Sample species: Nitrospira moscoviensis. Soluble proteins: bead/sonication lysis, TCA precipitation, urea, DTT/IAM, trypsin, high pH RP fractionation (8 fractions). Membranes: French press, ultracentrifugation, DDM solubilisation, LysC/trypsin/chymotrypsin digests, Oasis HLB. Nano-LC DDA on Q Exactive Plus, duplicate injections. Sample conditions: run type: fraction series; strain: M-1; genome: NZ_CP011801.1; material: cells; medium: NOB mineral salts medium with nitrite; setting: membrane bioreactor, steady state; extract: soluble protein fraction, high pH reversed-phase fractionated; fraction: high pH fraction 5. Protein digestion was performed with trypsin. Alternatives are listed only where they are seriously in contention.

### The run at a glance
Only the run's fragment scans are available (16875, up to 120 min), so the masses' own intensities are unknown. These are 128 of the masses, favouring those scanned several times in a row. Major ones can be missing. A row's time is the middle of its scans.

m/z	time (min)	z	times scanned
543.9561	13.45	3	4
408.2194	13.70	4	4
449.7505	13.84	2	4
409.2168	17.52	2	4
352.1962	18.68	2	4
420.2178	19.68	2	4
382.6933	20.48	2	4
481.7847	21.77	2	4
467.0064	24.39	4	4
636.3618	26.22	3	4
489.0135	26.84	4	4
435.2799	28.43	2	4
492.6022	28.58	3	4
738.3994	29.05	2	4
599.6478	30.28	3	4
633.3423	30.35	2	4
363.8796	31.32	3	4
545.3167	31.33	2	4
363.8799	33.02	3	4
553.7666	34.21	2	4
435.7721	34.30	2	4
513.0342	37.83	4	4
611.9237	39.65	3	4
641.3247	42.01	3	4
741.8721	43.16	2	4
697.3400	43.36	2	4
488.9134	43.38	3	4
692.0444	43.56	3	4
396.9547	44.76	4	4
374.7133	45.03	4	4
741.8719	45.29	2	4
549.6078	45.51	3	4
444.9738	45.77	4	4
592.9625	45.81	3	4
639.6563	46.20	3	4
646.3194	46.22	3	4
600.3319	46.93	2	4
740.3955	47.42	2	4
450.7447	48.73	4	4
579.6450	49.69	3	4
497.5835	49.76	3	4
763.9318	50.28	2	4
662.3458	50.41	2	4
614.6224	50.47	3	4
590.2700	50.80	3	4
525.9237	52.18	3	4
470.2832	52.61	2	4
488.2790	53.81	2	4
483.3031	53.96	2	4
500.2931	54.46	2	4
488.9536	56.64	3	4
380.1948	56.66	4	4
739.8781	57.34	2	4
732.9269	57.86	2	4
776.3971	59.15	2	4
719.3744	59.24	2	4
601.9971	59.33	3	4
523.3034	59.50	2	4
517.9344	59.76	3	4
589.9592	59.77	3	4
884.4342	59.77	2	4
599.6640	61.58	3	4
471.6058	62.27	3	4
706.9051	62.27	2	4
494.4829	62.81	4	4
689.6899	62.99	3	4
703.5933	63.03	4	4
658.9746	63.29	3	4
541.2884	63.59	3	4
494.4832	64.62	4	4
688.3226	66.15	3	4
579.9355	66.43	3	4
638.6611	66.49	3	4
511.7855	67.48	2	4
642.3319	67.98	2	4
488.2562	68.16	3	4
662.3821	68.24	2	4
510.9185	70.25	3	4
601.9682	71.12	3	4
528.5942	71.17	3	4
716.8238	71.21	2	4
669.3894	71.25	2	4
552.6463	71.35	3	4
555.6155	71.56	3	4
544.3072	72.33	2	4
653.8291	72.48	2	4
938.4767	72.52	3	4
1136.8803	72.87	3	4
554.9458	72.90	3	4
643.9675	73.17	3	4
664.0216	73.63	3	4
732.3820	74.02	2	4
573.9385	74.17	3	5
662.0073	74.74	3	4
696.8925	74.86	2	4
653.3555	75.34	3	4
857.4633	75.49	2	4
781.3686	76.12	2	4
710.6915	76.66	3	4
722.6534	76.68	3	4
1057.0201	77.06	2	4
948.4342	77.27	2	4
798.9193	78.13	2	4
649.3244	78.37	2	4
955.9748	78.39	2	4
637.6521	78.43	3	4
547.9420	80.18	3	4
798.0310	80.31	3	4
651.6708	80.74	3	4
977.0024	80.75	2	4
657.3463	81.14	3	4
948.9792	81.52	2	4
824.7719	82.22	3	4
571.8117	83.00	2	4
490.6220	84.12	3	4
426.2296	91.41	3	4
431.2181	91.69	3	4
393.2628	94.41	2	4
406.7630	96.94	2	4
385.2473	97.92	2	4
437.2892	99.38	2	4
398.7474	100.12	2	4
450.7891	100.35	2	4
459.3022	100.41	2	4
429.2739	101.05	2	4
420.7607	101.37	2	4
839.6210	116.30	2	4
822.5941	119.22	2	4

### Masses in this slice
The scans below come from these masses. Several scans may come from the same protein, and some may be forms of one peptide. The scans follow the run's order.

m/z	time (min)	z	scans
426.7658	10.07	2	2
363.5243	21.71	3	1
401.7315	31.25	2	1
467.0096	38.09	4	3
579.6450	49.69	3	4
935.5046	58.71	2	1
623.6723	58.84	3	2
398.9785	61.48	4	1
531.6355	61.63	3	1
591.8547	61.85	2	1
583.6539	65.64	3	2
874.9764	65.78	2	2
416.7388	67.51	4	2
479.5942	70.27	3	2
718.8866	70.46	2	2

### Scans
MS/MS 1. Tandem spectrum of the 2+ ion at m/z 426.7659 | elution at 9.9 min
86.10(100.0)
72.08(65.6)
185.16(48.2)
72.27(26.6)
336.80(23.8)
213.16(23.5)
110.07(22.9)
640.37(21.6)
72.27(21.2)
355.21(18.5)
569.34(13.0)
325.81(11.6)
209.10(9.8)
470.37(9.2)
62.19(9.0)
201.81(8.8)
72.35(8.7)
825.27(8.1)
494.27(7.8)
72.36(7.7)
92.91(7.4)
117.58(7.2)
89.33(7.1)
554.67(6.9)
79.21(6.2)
Candidate sequences:
1. VLATIHAK (strong)
Annotation: {"355.21": "y3+", "569.34": "y5+", "640.37": "y6+", "213.16": "b2+", "185.16": "a2+", "209.10": "HA internal", "72.08": "V immonium", "86.10": "L/I immonium", "110.07": "H immonium"}

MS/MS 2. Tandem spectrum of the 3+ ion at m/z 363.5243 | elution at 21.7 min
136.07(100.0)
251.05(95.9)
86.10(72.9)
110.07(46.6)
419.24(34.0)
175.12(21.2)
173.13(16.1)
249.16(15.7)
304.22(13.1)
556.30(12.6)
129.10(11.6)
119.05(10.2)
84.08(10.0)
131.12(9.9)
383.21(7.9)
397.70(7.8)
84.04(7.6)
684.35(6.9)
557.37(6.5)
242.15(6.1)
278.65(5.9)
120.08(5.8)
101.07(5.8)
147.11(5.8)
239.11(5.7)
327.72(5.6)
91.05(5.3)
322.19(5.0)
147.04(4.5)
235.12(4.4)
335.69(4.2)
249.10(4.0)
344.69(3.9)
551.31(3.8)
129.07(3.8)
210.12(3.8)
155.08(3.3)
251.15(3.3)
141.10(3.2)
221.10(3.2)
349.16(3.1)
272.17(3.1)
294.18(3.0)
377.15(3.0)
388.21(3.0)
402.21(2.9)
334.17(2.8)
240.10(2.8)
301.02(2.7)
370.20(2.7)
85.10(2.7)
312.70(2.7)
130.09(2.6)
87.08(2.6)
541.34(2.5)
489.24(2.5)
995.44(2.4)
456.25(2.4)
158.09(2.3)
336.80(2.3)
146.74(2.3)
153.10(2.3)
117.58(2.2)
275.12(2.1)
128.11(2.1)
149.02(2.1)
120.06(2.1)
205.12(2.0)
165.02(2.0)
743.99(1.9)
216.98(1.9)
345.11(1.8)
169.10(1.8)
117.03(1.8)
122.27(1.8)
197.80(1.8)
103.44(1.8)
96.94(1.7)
Candidate sequences:
1. YLQQHPFR (very strong)
Annotation: {"175.12": "y1+", "322.19": "y2+", "419.24": "y3+", "210.12": "y3++", "556.30": "y4+", "278.65": "y4++", "684.35": "y5+", "158.09": "y1-NH3+", "402.21": "y3-NH3+", "334.17": "y5-NH3++", "249.16": "a2+", "235.12": "HP internal", "242.15": "LQ internal", "370.20": "LQQ internal", "84.04": "Q-NH3 immonium", "86.10": "L/I immonium", "101.07": "Q immonium", "110.07": "H immonium", "120.08": "F immonium", "136.07": "Y immonium"}

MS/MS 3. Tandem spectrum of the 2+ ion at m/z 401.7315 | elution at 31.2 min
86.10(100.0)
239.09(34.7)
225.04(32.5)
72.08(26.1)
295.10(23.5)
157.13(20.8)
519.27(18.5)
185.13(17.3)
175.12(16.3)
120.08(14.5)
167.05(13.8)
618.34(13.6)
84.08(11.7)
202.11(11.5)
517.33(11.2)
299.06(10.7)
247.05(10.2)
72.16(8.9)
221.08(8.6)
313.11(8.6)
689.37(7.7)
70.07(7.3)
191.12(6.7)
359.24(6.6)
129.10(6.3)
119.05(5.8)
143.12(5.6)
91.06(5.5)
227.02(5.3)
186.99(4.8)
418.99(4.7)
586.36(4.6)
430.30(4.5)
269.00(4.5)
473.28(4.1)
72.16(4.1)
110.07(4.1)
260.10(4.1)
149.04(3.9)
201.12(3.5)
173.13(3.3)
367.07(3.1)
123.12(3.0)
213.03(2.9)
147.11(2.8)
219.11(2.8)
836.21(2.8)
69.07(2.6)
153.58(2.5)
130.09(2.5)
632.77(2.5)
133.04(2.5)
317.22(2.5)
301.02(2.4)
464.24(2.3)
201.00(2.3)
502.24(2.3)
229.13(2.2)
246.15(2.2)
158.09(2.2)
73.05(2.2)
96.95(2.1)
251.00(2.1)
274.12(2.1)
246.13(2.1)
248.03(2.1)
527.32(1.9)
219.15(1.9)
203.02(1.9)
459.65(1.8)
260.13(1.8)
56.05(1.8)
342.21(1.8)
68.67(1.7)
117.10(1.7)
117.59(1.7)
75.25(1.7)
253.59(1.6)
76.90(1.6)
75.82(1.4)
Candidate sequences:
1. LAVC[Carbamidomethyl]LAR (very strong)
Annotation: {"175.12": "y1+", "246.15": "y2+", "359.24": "y3+", "519.27": "y4+", "260.13": "y4++", "618.34": "y5+", "689.37": "y6+", "185.13": "b2+", "158.09": "y1-NH3+", "229.13": "y2-NH3+", "342.21": "y3-NH3+", "502.24": "y4-NH3+", "157.13": "a2+", "72.08": "V immonium", "86.10": "L/I immonium", "133.04": "C(cam) immonium"}

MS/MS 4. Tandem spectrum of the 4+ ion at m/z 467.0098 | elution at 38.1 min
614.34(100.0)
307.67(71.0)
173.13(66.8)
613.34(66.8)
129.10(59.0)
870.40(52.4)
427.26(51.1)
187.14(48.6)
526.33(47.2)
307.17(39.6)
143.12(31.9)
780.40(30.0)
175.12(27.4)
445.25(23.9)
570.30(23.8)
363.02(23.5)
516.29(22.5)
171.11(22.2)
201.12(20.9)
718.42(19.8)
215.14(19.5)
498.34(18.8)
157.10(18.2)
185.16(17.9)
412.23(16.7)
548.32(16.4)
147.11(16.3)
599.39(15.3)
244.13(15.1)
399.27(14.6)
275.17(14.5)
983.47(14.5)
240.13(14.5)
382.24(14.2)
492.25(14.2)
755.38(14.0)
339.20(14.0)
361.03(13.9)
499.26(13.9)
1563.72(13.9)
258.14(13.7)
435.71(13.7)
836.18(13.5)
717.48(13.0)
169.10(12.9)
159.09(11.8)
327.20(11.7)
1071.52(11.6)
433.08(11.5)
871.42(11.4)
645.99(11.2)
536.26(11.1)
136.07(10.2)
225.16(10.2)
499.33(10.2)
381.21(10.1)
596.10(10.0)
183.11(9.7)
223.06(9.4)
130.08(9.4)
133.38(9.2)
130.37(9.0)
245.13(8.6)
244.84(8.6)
Candidate sequences:
1. KAGAVVLGVSLDGQASHQK (very strong)
Annotation: {"147.11": "y1+", "275.17": "y2+", "412.23": "y3+", "499.26": "y4+", "570.30": "y5+", "755.38": "y7+", "870.40": "y8+", "435.71": "y8++", "492.25": "y9++", "427.26": "b5+", "526.33": "b6+", "129.10": "y1-H2O+", "130.08": "y1-NH3+", "258.14": "y2-NH3+", "183.11": "b2-NH3+", "240.13": "b3-NH3+", "399.27": "a5+", "498.34": "a6+", "244.13": "GVS internal", "327.20": "GAVV internal"}

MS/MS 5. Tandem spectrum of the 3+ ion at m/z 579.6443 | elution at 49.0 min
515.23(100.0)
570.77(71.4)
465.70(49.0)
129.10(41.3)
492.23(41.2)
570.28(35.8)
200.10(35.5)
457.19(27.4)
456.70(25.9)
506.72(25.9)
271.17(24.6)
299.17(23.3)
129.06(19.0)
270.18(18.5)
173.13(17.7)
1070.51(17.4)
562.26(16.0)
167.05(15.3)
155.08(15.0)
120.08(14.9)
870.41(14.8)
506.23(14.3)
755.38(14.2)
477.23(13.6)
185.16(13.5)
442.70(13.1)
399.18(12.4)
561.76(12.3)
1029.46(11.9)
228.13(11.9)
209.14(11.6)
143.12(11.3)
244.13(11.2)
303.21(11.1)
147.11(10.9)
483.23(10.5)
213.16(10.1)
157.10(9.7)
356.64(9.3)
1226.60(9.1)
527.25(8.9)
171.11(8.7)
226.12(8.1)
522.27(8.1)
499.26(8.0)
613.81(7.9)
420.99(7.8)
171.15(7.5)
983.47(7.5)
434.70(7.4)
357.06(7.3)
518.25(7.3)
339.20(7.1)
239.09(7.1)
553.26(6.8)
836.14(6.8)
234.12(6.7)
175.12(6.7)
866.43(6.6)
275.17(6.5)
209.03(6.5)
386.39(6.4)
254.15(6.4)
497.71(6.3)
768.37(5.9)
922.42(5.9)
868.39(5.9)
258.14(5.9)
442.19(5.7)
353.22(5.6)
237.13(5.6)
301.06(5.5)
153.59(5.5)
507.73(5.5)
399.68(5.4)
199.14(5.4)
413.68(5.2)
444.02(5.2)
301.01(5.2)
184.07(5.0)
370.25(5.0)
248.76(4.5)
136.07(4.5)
Against scan 4, the neutral mass is about 128.10 Da lighter. Recurring here: that scan's y1+, y2+, y4+, y7+ and y8+. Moved by the same mass: scan 4's b5+ to 299.17 (b4+ here).
Candidate sequences:
1. AGAVVLGVSLDGQASHQK (very strong)
Annotation: {"147.11": "y1+", "275.17": "y2+", "499.26": "y4+", "755.38": "y7+", "870.41": "y8+", "983.47": "y9+", "1070.51": "y10+", "1226.60": "y12+", "613.81": "y12++", "129.06": "b2+", "200.10": "b3+", "299.17": "b4+", "129.10": "y1-H2O+", "258.14": "y2-NH3+", "527.25": "y10-NH3++", "271.17": "a4+"}

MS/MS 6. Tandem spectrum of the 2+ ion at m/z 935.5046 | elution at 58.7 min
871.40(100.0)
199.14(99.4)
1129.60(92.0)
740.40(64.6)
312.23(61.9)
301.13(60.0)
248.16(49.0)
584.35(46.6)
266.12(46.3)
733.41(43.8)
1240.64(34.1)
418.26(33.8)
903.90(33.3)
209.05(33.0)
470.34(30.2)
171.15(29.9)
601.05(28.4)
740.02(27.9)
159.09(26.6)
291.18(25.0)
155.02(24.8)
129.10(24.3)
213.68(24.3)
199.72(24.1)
Candidate sequences:
1. VVIYHQPALDVTDAVTK selected as M+1 (strong)
Annotation: {"248.16": "y2+", "418.26": "y4+", "733.41": "y7+", "1129.60": "y11+", "199.14": "b2+", "312.23": "b3+", "740.40": "b6+", "129.10": "y1-H2O+", "1240.64": "y12-NH3+", "171.15": "a2+", "266.12": "HQ internal", "301.13": "YH internal"}

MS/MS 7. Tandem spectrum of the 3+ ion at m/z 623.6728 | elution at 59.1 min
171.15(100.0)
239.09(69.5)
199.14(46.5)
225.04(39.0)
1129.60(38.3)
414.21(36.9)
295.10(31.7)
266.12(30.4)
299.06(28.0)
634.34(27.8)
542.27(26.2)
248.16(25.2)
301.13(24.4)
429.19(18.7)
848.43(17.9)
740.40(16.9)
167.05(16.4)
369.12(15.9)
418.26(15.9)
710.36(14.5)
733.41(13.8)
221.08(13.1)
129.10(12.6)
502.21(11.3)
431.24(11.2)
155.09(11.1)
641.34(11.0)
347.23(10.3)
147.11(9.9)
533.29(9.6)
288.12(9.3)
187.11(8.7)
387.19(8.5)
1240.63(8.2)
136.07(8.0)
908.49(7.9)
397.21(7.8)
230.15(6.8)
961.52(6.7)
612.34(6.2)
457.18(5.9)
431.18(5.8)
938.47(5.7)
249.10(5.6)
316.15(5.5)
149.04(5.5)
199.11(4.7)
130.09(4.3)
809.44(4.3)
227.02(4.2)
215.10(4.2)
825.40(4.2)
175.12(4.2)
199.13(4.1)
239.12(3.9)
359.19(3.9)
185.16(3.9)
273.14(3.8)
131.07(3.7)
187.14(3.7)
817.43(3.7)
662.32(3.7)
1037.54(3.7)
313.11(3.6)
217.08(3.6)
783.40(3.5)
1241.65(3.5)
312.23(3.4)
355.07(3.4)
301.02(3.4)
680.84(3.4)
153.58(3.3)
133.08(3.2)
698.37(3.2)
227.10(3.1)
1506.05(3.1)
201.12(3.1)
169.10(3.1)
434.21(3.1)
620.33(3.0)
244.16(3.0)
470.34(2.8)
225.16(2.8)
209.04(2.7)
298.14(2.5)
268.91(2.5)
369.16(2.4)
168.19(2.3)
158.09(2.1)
Candidate sequences:
1. VVIYHQPALDVTDAVTK (very strong)
Annotation: {"147.11": "y1+", "248.16": "y2+", "347.23": "y3+", "418.26": "y4+", "533.29": "y5+", "634.34": "y6+", "733.41": "y7+", "848.43": "y8+", "961.52": "y9+", "1129.60": "y11+", "199.14": "b2+", "312.23": "b3+", "612.34": "b5+", "740.40": "b6+", "908.49": "b8+", "129.10": "y1-H2O+", "130.09": "y1-NH3+", "230.15": "y2-H2O+", "201.12": "y4-NH3++", "1240.63": "y12-NH3+", "620.33": "y12-H2O++", "171.15": "a2+", "288.12": "TDA internal", "298.14": "DVT-H2O internal", "316.15": "DVT internal", "387.19": "VTDA internal", "397.21": "PALD internal", "414.21": "IYH internal", "429.19": "YHQ internal", "434.21": "HQPA internal", "542.27": "IYHQ internal", "136.07": "Y immonium"}

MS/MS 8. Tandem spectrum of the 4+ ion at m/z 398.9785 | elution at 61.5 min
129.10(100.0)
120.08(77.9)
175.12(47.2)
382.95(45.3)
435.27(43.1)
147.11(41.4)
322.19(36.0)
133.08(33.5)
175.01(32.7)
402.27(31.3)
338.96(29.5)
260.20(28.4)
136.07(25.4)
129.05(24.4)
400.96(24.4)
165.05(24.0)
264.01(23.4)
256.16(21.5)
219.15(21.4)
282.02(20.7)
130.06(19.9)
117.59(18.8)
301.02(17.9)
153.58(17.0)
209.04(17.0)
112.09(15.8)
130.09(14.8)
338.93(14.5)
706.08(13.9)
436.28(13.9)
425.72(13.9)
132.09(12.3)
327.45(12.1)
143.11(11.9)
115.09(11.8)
Candidate sequences:
1. VKVDGHVDEVLAALK (strong)
Annotation: {"147.11": "y1+", "260.20": "y2+", "402.27": "y4+", "425.72": "b8++", "129.10": "y1-H2O+", "130.09": "y1-NH3+"}

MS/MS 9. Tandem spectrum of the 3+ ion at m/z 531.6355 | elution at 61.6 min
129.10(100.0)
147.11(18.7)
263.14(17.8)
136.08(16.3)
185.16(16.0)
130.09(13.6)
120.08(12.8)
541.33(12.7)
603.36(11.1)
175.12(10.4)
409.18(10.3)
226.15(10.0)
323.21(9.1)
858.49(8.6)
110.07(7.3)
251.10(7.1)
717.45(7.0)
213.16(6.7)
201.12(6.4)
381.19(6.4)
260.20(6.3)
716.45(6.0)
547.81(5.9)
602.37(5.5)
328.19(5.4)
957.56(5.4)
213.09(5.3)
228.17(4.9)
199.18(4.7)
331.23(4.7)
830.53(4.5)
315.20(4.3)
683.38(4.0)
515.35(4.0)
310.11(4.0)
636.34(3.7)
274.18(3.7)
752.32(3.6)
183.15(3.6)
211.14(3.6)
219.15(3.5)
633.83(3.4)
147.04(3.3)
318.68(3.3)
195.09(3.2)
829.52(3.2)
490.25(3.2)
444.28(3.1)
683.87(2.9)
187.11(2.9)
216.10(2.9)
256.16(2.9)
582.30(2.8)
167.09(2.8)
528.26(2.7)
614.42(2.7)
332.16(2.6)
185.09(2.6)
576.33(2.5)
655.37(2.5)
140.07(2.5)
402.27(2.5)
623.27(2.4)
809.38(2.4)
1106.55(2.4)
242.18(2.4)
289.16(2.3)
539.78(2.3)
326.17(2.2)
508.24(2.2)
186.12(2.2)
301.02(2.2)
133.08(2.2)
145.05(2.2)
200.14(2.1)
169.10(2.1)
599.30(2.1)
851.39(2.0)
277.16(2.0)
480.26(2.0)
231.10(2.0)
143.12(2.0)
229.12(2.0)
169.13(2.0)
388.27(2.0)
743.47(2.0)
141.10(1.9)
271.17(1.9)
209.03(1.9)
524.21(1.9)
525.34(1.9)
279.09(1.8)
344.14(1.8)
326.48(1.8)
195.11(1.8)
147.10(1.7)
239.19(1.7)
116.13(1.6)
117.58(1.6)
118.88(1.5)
Same neutral mass as scan 8, at another charge and at about the same time. The peaks in common include scan 8's y1+, y2+ and y4+.
Candidate sequences:
1. VKVDGHVDEVLAALK (very strong)
Annotation: {"147.11": "y1+", "260.20": "y2+", "331.23": "y3+", "402.27": "y4+", "515.35": "y5+", "614.42": "y6+", "743.47": "y7+", "858.49": "y8+", "957.56": "y9+", "547.81": "y10++", "576.33": "y11++", "633.83": "y12++", "683.38": "y13++", "228.17": "b2+", "636.34": "b6+", "318.68": "b6++", "490.25": "b9++", "539.78": "b10++", "129.10": "y1-H2O+", "130.09": "y1-NH3+", "242.18": "y2-H2O+", "211.14": "b2-NH3+", "256.16": "LAA internal", "310.11": "DGH internal", "344.14": "VDE internal", "409.18": "VDGH internal", "110.07": "H immonium"}

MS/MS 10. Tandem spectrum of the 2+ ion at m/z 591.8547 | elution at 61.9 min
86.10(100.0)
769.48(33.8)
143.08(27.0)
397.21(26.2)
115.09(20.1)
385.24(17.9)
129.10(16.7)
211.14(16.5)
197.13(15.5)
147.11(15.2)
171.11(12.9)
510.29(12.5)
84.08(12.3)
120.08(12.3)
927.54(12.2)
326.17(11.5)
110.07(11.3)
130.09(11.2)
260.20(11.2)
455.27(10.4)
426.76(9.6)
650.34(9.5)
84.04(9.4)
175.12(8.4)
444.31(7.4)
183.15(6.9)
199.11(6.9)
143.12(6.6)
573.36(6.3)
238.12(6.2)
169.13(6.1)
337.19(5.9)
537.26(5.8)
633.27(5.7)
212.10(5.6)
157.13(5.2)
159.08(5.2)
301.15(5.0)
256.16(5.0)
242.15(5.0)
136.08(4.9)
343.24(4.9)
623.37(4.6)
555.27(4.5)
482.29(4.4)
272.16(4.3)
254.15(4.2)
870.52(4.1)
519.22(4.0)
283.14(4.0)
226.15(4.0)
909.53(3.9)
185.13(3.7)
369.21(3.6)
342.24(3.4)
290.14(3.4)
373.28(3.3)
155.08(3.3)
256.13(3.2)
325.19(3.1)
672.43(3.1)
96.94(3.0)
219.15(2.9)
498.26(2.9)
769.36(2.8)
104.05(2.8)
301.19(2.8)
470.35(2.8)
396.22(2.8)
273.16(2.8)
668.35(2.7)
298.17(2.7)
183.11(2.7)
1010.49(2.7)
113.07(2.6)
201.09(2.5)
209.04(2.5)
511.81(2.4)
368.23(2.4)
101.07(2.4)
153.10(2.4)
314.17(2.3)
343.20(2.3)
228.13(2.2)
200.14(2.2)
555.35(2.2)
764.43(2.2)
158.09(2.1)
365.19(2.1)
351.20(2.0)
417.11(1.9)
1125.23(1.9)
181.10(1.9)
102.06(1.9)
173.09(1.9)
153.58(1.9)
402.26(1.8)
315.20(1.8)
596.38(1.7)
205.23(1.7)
Candidate sequences:
1. AALGTPVEAILK (very strong)
Annotation: {"147.11": "y1+", "260.20": "y2+", "373.28": "y3+", "444.31": "y4+", "573.36": "y5+", "672.43": "y6+", "769.48": "y7+", "385.24": "y7++", "870.52": "y8+", "927.54": "y9+", "143.08": "b2+", "256.16": "b3+", "129.10": "y1-H2O+", "130.09": "y1-NH3+", "555.35": "y5-H2O+", "426.76": "y8-H2O++", "909.53": "y9-H2O+", "455.27": "y9-H2O++", "511.81": "y10-H2O++", "396.22": "b5-H2O+", "115.09": "a2+", "143.12": "LG-CO internal", "157.13": "AL-CO internal", "159.08": "GT internal", "169.13": "PV-CO internal", "171.11": "LG internal", "173.09": "EA-CO internal", "181.10": "TP-H2O internal", "185.13": "AL internal", "197.13": "PV internal", "199.11": "TP internal", "201.09": "EA internal", "242.15": "ALG internal", "254.15": "LGT-H2O internal", "256.13": "GTP internal", "272.16": "LGT internal", "298.17": "TPV internal", "314.17": "EAI internal", "326.17": "PVE internal", "343.20": "ALGT internal", "369.21": "LGTP internal", "397.21": "PVEA internal", "510.29": "PVEAI internal", "623.37": "PVEAIL internal", "84.04": "E-H2O immonium", "84.08": "K-NH3 immonium", "86.10": "L/I immonium", "102.06": "E immonium"}

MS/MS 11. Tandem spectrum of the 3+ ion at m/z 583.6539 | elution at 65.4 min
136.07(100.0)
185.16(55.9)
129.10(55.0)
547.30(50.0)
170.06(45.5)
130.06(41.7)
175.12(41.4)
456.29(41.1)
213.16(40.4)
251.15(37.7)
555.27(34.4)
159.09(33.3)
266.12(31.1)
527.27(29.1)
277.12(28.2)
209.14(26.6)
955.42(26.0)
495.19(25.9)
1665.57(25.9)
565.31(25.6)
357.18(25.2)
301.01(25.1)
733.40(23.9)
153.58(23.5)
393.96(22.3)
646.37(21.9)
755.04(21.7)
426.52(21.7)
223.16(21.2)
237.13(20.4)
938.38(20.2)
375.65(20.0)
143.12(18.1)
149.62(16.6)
Candidate sequences:
1. HLVAGSPAEQIVSLAEK (strong)
Annotation: {"547.30": "y5+", "646.37": "y6+", "251.15": "b2+", "565.31": "b6+", "733.40": "b8+", "129.10": "y1-H2O+", "130.06": "y2-NH3++", "223.16": "a2+"}

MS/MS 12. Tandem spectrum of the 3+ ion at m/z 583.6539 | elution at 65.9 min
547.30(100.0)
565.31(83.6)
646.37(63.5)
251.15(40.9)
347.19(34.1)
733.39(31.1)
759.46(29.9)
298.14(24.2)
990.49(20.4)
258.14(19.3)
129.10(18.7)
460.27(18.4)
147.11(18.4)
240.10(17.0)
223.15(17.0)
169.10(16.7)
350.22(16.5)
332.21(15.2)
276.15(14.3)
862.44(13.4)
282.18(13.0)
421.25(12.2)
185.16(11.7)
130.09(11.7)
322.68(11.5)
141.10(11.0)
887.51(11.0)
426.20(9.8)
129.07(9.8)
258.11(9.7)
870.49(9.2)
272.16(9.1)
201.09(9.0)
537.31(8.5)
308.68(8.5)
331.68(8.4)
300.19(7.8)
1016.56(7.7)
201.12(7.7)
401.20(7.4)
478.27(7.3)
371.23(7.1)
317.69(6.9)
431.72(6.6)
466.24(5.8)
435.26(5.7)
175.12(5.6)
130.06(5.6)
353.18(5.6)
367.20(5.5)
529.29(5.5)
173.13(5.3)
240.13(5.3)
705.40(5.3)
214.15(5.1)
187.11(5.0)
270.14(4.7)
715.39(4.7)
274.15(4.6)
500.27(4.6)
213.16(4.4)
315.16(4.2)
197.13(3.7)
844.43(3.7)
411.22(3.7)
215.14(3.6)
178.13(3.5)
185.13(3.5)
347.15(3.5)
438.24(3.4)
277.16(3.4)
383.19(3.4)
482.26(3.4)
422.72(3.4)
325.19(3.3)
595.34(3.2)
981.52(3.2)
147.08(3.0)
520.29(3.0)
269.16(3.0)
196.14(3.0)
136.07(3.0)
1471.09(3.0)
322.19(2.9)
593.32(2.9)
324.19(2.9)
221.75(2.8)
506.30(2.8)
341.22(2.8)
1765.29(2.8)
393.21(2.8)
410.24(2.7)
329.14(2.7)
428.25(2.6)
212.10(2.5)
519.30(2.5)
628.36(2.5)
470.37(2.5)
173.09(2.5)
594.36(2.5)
The same precursor as scan 11 and at about the same time. The peaks in common include scan 11's b2+, b6+, b8+, y5+ and y6+.
Candidate sequences:
1. HLVAGSPAEQIVSLAEK (very strong)
Annotation: {"147.11": "y1+", "276.15": "y2+", "347.19": "y3+", "460.27": "y4+", "547.30": "y5+", "646.37": "y6+", "759.46": "y7+", "887.51": "y8+", "1016.56": "y9+", "251.15": "b2+", "350.22": "b3+", "421.25": "b4+", "478.27": "b5+", "565.31": "b6+", "331.68": "b7++", "733.39": "b8+", "367.20": "b8++", "862.44": "b9+", "431.72": "b9++", "990.49": "b10+", "129.10": "y1-H2O+", "130.09": "y1-NH3+", "258.14": "y2-H2O+", "529.29": "y5-H2O+", "371.23": "y7-H2O++", "870.49": "y8-NH3+", "435.26": "y8-H2O++", "500.27": "y9-NH3++", "332.21": "b3-H2O+", "274.15": "b6-H2O++", "322.68": "b7-H2O++", "715.39": "b8-H2O+", "844.43": "b9-H2O+", "422.72": "b9-H2O++", "223.15": "a2+", "537.31": "a6+", "705.40": "a8+", "129.07": "AG internal", "141.10": "PA-CO internal", "169.10": "PA internal", "173.09": "AE-CO internal", "173.13": "SL-CO internal", "185.13": "LA internal", "185.16": "LV-CO internal", "187.11": "VS internal", "201.09": "AE internal", "201.12": "SL internal", "213.16": "LV internal", "240.10": "EQ-H2O internal", "258.11": "EQ internal", "272.16": "SLA internal", "282.18": "IVS-H2O internal", "298.14": "PAE internal", "300.19": "IVS internal", "315.16": "VAGS internal", "329.14": "AEQ internal", "341.22": "QIV internal", "401.20": "SLAE internal", "426.20": "PAEQ internal", "428.25": "QIVS internal"}

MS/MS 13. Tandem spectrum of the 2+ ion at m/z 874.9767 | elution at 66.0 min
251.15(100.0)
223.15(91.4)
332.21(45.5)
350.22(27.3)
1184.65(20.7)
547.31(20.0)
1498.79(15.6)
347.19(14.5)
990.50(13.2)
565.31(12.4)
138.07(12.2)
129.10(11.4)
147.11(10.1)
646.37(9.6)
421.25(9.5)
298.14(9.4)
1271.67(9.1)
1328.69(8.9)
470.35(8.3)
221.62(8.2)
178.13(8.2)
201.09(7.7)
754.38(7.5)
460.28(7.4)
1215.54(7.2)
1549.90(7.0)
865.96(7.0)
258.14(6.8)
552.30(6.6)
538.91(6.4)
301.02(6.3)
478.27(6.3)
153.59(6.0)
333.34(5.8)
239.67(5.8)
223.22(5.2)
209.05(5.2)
The same neutral mass as scan 11, in a different charge state. The peaks in common include scan 11's b2+, b6+, y5+ and y6+.
Candidate sequences:
1. HLVAGSPAEQIVSLAEK (very strong)
Annotation: {"147.11": "y1+", "347.19": "y3+", "460.28": "y4+", "547.31": "y5+", "646.37": "y6+", "1184.65": "y11+", "1271.67": "y12+", "1328.69": "y13+", "1498.79": "y15+", "251.15": "b2+", "350.22": "b3+", "421.25": "b4+", "478.27": "b5+", "565.31": "b6+", "990.50": "b10+", "552.30": "b11++", "129.10": "y1-H2O+", "258.14": "y2-H2O+", "332.21": "b3-H2O+", "223.15": "a2+", "201.09": "AE internal", "298.14": "PAE internal"}

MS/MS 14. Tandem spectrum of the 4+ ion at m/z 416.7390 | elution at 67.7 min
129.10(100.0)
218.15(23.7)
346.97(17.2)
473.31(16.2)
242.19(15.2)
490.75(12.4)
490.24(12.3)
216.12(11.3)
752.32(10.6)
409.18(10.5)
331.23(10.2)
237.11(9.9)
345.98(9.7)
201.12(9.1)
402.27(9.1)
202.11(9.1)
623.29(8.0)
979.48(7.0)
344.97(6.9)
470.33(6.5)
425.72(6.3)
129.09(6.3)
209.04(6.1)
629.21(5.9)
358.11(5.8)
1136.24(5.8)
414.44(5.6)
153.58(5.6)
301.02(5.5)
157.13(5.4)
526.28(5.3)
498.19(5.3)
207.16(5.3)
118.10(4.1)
Relative to scan 8, the neutral mass is about 71.04 Da heavier. Shared peaks include that scan's b8++. Shifted by that mass: scan 8's y1+ to 218.15 (y2+ here), y2+ to 331.23 (y3+ here), y4+ to 473.31 (y5+ here).
Candidate sequences:
1. VKVDGHVDEVLAALKA (strong)
Annotation: {"218.15": "y2+", "331.23": "y3+", "402.27": "y4+", "473.31": "y5+", "425.72": "b8++", "979.48": "b9+", "490.24": "b9++", "201.12": "y2-NH3+", "409.18": "VDGH internal", "490.75": "b9++ 13C"}

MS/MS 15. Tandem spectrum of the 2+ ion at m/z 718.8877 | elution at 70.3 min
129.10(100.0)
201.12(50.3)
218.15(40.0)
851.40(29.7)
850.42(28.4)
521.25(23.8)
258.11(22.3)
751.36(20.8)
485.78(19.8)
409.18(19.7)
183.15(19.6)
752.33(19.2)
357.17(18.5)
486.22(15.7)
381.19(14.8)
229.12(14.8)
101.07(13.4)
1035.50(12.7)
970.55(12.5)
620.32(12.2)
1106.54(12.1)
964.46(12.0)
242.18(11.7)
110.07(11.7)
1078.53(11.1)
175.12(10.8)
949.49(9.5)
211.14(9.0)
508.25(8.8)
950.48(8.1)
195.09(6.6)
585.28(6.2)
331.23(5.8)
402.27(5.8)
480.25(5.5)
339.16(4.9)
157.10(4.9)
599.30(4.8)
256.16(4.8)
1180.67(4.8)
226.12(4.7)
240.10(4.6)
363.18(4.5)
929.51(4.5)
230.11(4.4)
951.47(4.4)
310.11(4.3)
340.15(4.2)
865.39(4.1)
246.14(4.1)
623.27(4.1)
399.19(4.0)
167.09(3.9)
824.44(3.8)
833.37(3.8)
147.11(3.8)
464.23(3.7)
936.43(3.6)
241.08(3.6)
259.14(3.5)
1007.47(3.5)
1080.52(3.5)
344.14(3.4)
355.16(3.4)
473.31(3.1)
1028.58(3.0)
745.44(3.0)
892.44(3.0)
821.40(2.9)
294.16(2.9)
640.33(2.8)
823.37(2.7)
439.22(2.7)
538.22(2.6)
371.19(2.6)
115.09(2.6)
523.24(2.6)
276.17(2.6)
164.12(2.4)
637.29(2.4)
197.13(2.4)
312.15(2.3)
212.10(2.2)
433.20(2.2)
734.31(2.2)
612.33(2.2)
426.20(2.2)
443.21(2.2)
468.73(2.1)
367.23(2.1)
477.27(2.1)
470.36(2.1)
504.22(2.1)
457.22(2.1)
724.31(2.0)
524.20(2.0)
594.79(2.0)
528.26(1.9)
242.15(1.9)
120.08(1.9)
Compared with scan 14, this peptide measures about 227.17 Da lighter. Recurring here: that scan's y2+, y3+, y4+ and y5+. Shifted by that mass: scan 14's b9+ to 752.33 (b7+ here).
Candidate sequences:
1. VDGHVDEVLAALKA (very strong)
Annotation: {"218.15": "y2+", "331.23": "y3+", "402.27": "y4+", "473.31": "y5+", "929.51": "y9+", "1028.58": "y10+", "409.18": "b4+", "508.25": "b5+", "623.27": "b6+", "752.33": "b7+", "426.20": "b8++", "964.46": "b9+", "1035.50": "b10+", "1106.54": "b11+", "201.12": "y2-NH3+", "734.31": "b7-H2O+", "833.37": "b8-H2O+", "381.19": "a4+", "480.25": "a5+", "256.16": "LAA internal", "294.16": "GHV internal", "310.11": "DGH internal", "344.14": "VDE internal", "443.21": "VDEV internal", "110.07": "H immonium"}
Probable second peptide in the scan: DIQEVVMVGGMTR (2+, m/z 717.85): y1+ 175.12, b2+ 229.12, y2+ 276.17, b3+ 357.17, y4+ 464.23, b4+ 486.22, y5+ 521.25, b5+ 585.28, y6+ 620.32, y7+ 751.36, y8+ 850.42, y9+ 949.49, y10+ 1078.53

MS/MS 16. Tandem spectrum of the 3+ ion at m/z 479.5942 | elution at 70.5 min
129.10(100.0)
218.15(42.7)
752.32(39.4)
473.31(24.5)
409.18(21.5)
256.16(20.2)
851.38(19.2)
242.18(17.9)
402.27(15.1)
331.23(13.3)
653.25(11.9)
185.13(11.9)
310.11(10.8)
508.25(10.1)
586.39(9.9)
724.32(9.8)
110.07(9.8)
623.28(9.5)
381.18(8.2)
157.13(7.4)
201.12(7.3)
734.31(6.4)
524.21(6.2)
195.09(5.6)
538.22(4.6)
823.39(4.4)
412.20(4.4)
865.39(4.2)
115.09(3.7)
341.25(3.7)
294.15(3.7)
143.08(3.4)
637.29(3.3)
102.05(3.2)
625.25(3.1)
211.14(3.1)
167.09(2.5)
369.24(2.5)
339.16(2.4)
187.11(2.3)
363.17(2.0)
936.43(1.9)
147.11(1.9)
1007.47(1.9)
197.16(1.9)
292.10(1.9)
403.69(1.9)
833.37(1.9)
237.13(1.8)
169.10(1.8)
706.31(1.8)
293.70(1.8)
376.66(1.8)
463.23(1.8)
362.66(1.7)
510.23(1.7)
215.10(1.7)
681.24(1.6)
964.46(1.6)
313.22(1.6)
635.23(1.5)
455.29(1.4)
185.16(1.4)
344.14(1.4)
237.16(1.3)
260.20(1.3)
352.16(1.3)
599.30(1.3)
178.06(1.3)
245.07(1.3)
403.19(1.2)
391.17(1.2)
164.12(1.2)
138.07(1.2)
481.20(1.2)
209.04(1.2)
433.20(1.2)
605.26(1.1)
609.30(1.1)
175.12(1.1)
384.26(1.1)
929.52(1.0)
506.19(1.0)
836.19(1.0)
Same neutral mass as scan 15, in a different charge state and at about the same time. The peaks in common include that scan's b6+, b7+, b9+, y2+, y3+, y4+, y5+ and y9+.
Candidate sequences:
1. VDGHVDEVLAALKA (very strong)
Annotation: {"218.15": "y2+", "331.23": "y3+", "402.27": "y4+", "473.31": "y5+", "237.16": "y5++", "586.39": "y6+", "293.70": "y6++", "929.52": "y9+", "215.10": "b2+", "409.18": "b4+", "508.25": "b5+", "623.28": "b6+", "752.32": "b7+", "376.66": "b7++", "851.38": "b8+", "964.46": "b9+", "201.12": "y2-NH3+", "313.22": "y3-H2O+", "384.26": "y4-H2O+", "391.17": "b4-H2O+", "605.26": "b6-H2O+", "734.31": "b7-H2O+", "833.37": "b8-H2O+", "187.11": "a2+", "381.18": "a4+", "724.32": "a7+", "823.39": "a8+", "115.09": "AA-CO internal", "143.08": "AA internal", "157.13": "LA-CO internal", "167.09": "GH-CO internal", "185.13": "LA internal", "195.09": "GH internal", "237.13": "HV internal", "242.18": "LK internal", "245.07": "DE internal", "256.16": "LAA internal", "294.15": "GHV internal", "310.11": "DGH internal", "344.14": "VDE internal", "352.16": "HVD internal", "369.24": "LAAL internal", "102.05": "E immonium", "110.07": "H immonium"}

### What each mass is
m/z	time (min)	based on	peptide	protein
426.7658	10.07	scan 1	VLATIHAK	Putative CRISPR-associated protein Cas8a1/Csx13 (A0A0K2GAE4)
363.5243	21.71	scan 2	YLQQHPFR	Putative Universal stress protein (A0A0K2GGY3)
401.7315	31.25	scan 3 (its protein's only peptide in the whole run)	LAVC[Carbamidomethyl]LAR	Uncharacterized protein (A0A0K2G7W3) (rests on one peptide)
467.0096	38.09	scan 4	KAGAVVLGVSLDGQASHQK	bcp
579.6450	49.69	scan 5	AGAVVLGVSLDGQASHQK	bcp
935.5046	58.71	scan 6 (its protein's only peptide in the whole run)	VVIYHQPALDVTDAVTK selected as M+1	Putative Outer membrane chaperone Skp (A0A0K2GG53) (rests on one peptide)
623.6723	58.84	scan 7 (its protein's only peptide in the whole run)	VVIYHQPALDVTDAVTK	Putative Outer membrane chaperone Skp (A0A0K2GG53) (rests on one peptide)
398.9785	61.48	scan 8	VKVDGHVDEVLAALK	bcp
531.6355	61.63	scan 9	VKVDGHVDEVLAALK	bcp
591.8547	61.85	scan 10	AALGTPVEAILK	Putative Universal stress protein (A0A0K2GGY3)
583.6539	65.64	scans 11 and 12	HLVAGSPAEQIVSLAEK	Putative Universal stress protein (A0A0K2GGY3)
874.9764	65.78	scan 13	HLVAGSPAEQIVSLAEK	Putative Universal stress protein (A0A0K2GGY3)
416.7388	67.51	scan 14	VKVDGHVDEVLAALKA	bcp
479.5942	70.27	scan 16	VDGHVDEVLAALKA	bcp
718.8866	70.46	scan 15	VDGHVDEVLAALKA	bcp

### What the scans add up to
- Scans 2, 10, 11, 12 and 13: 3 peptides of Putative Universal stress protein (NITMOv2_3831, A0A0K2GGY3). These scans cover residues 86-102, 167-174 and 232-243 of its 287 residues.
- Scans 4, 5, 8, 9, 14, 15 and 16: 5 peptides of thioredoxin-dependent peroxiredoxin (bcp, A0A0K2GAH9). These scans cover residues 63-81 and 140-155 of its 155 residues.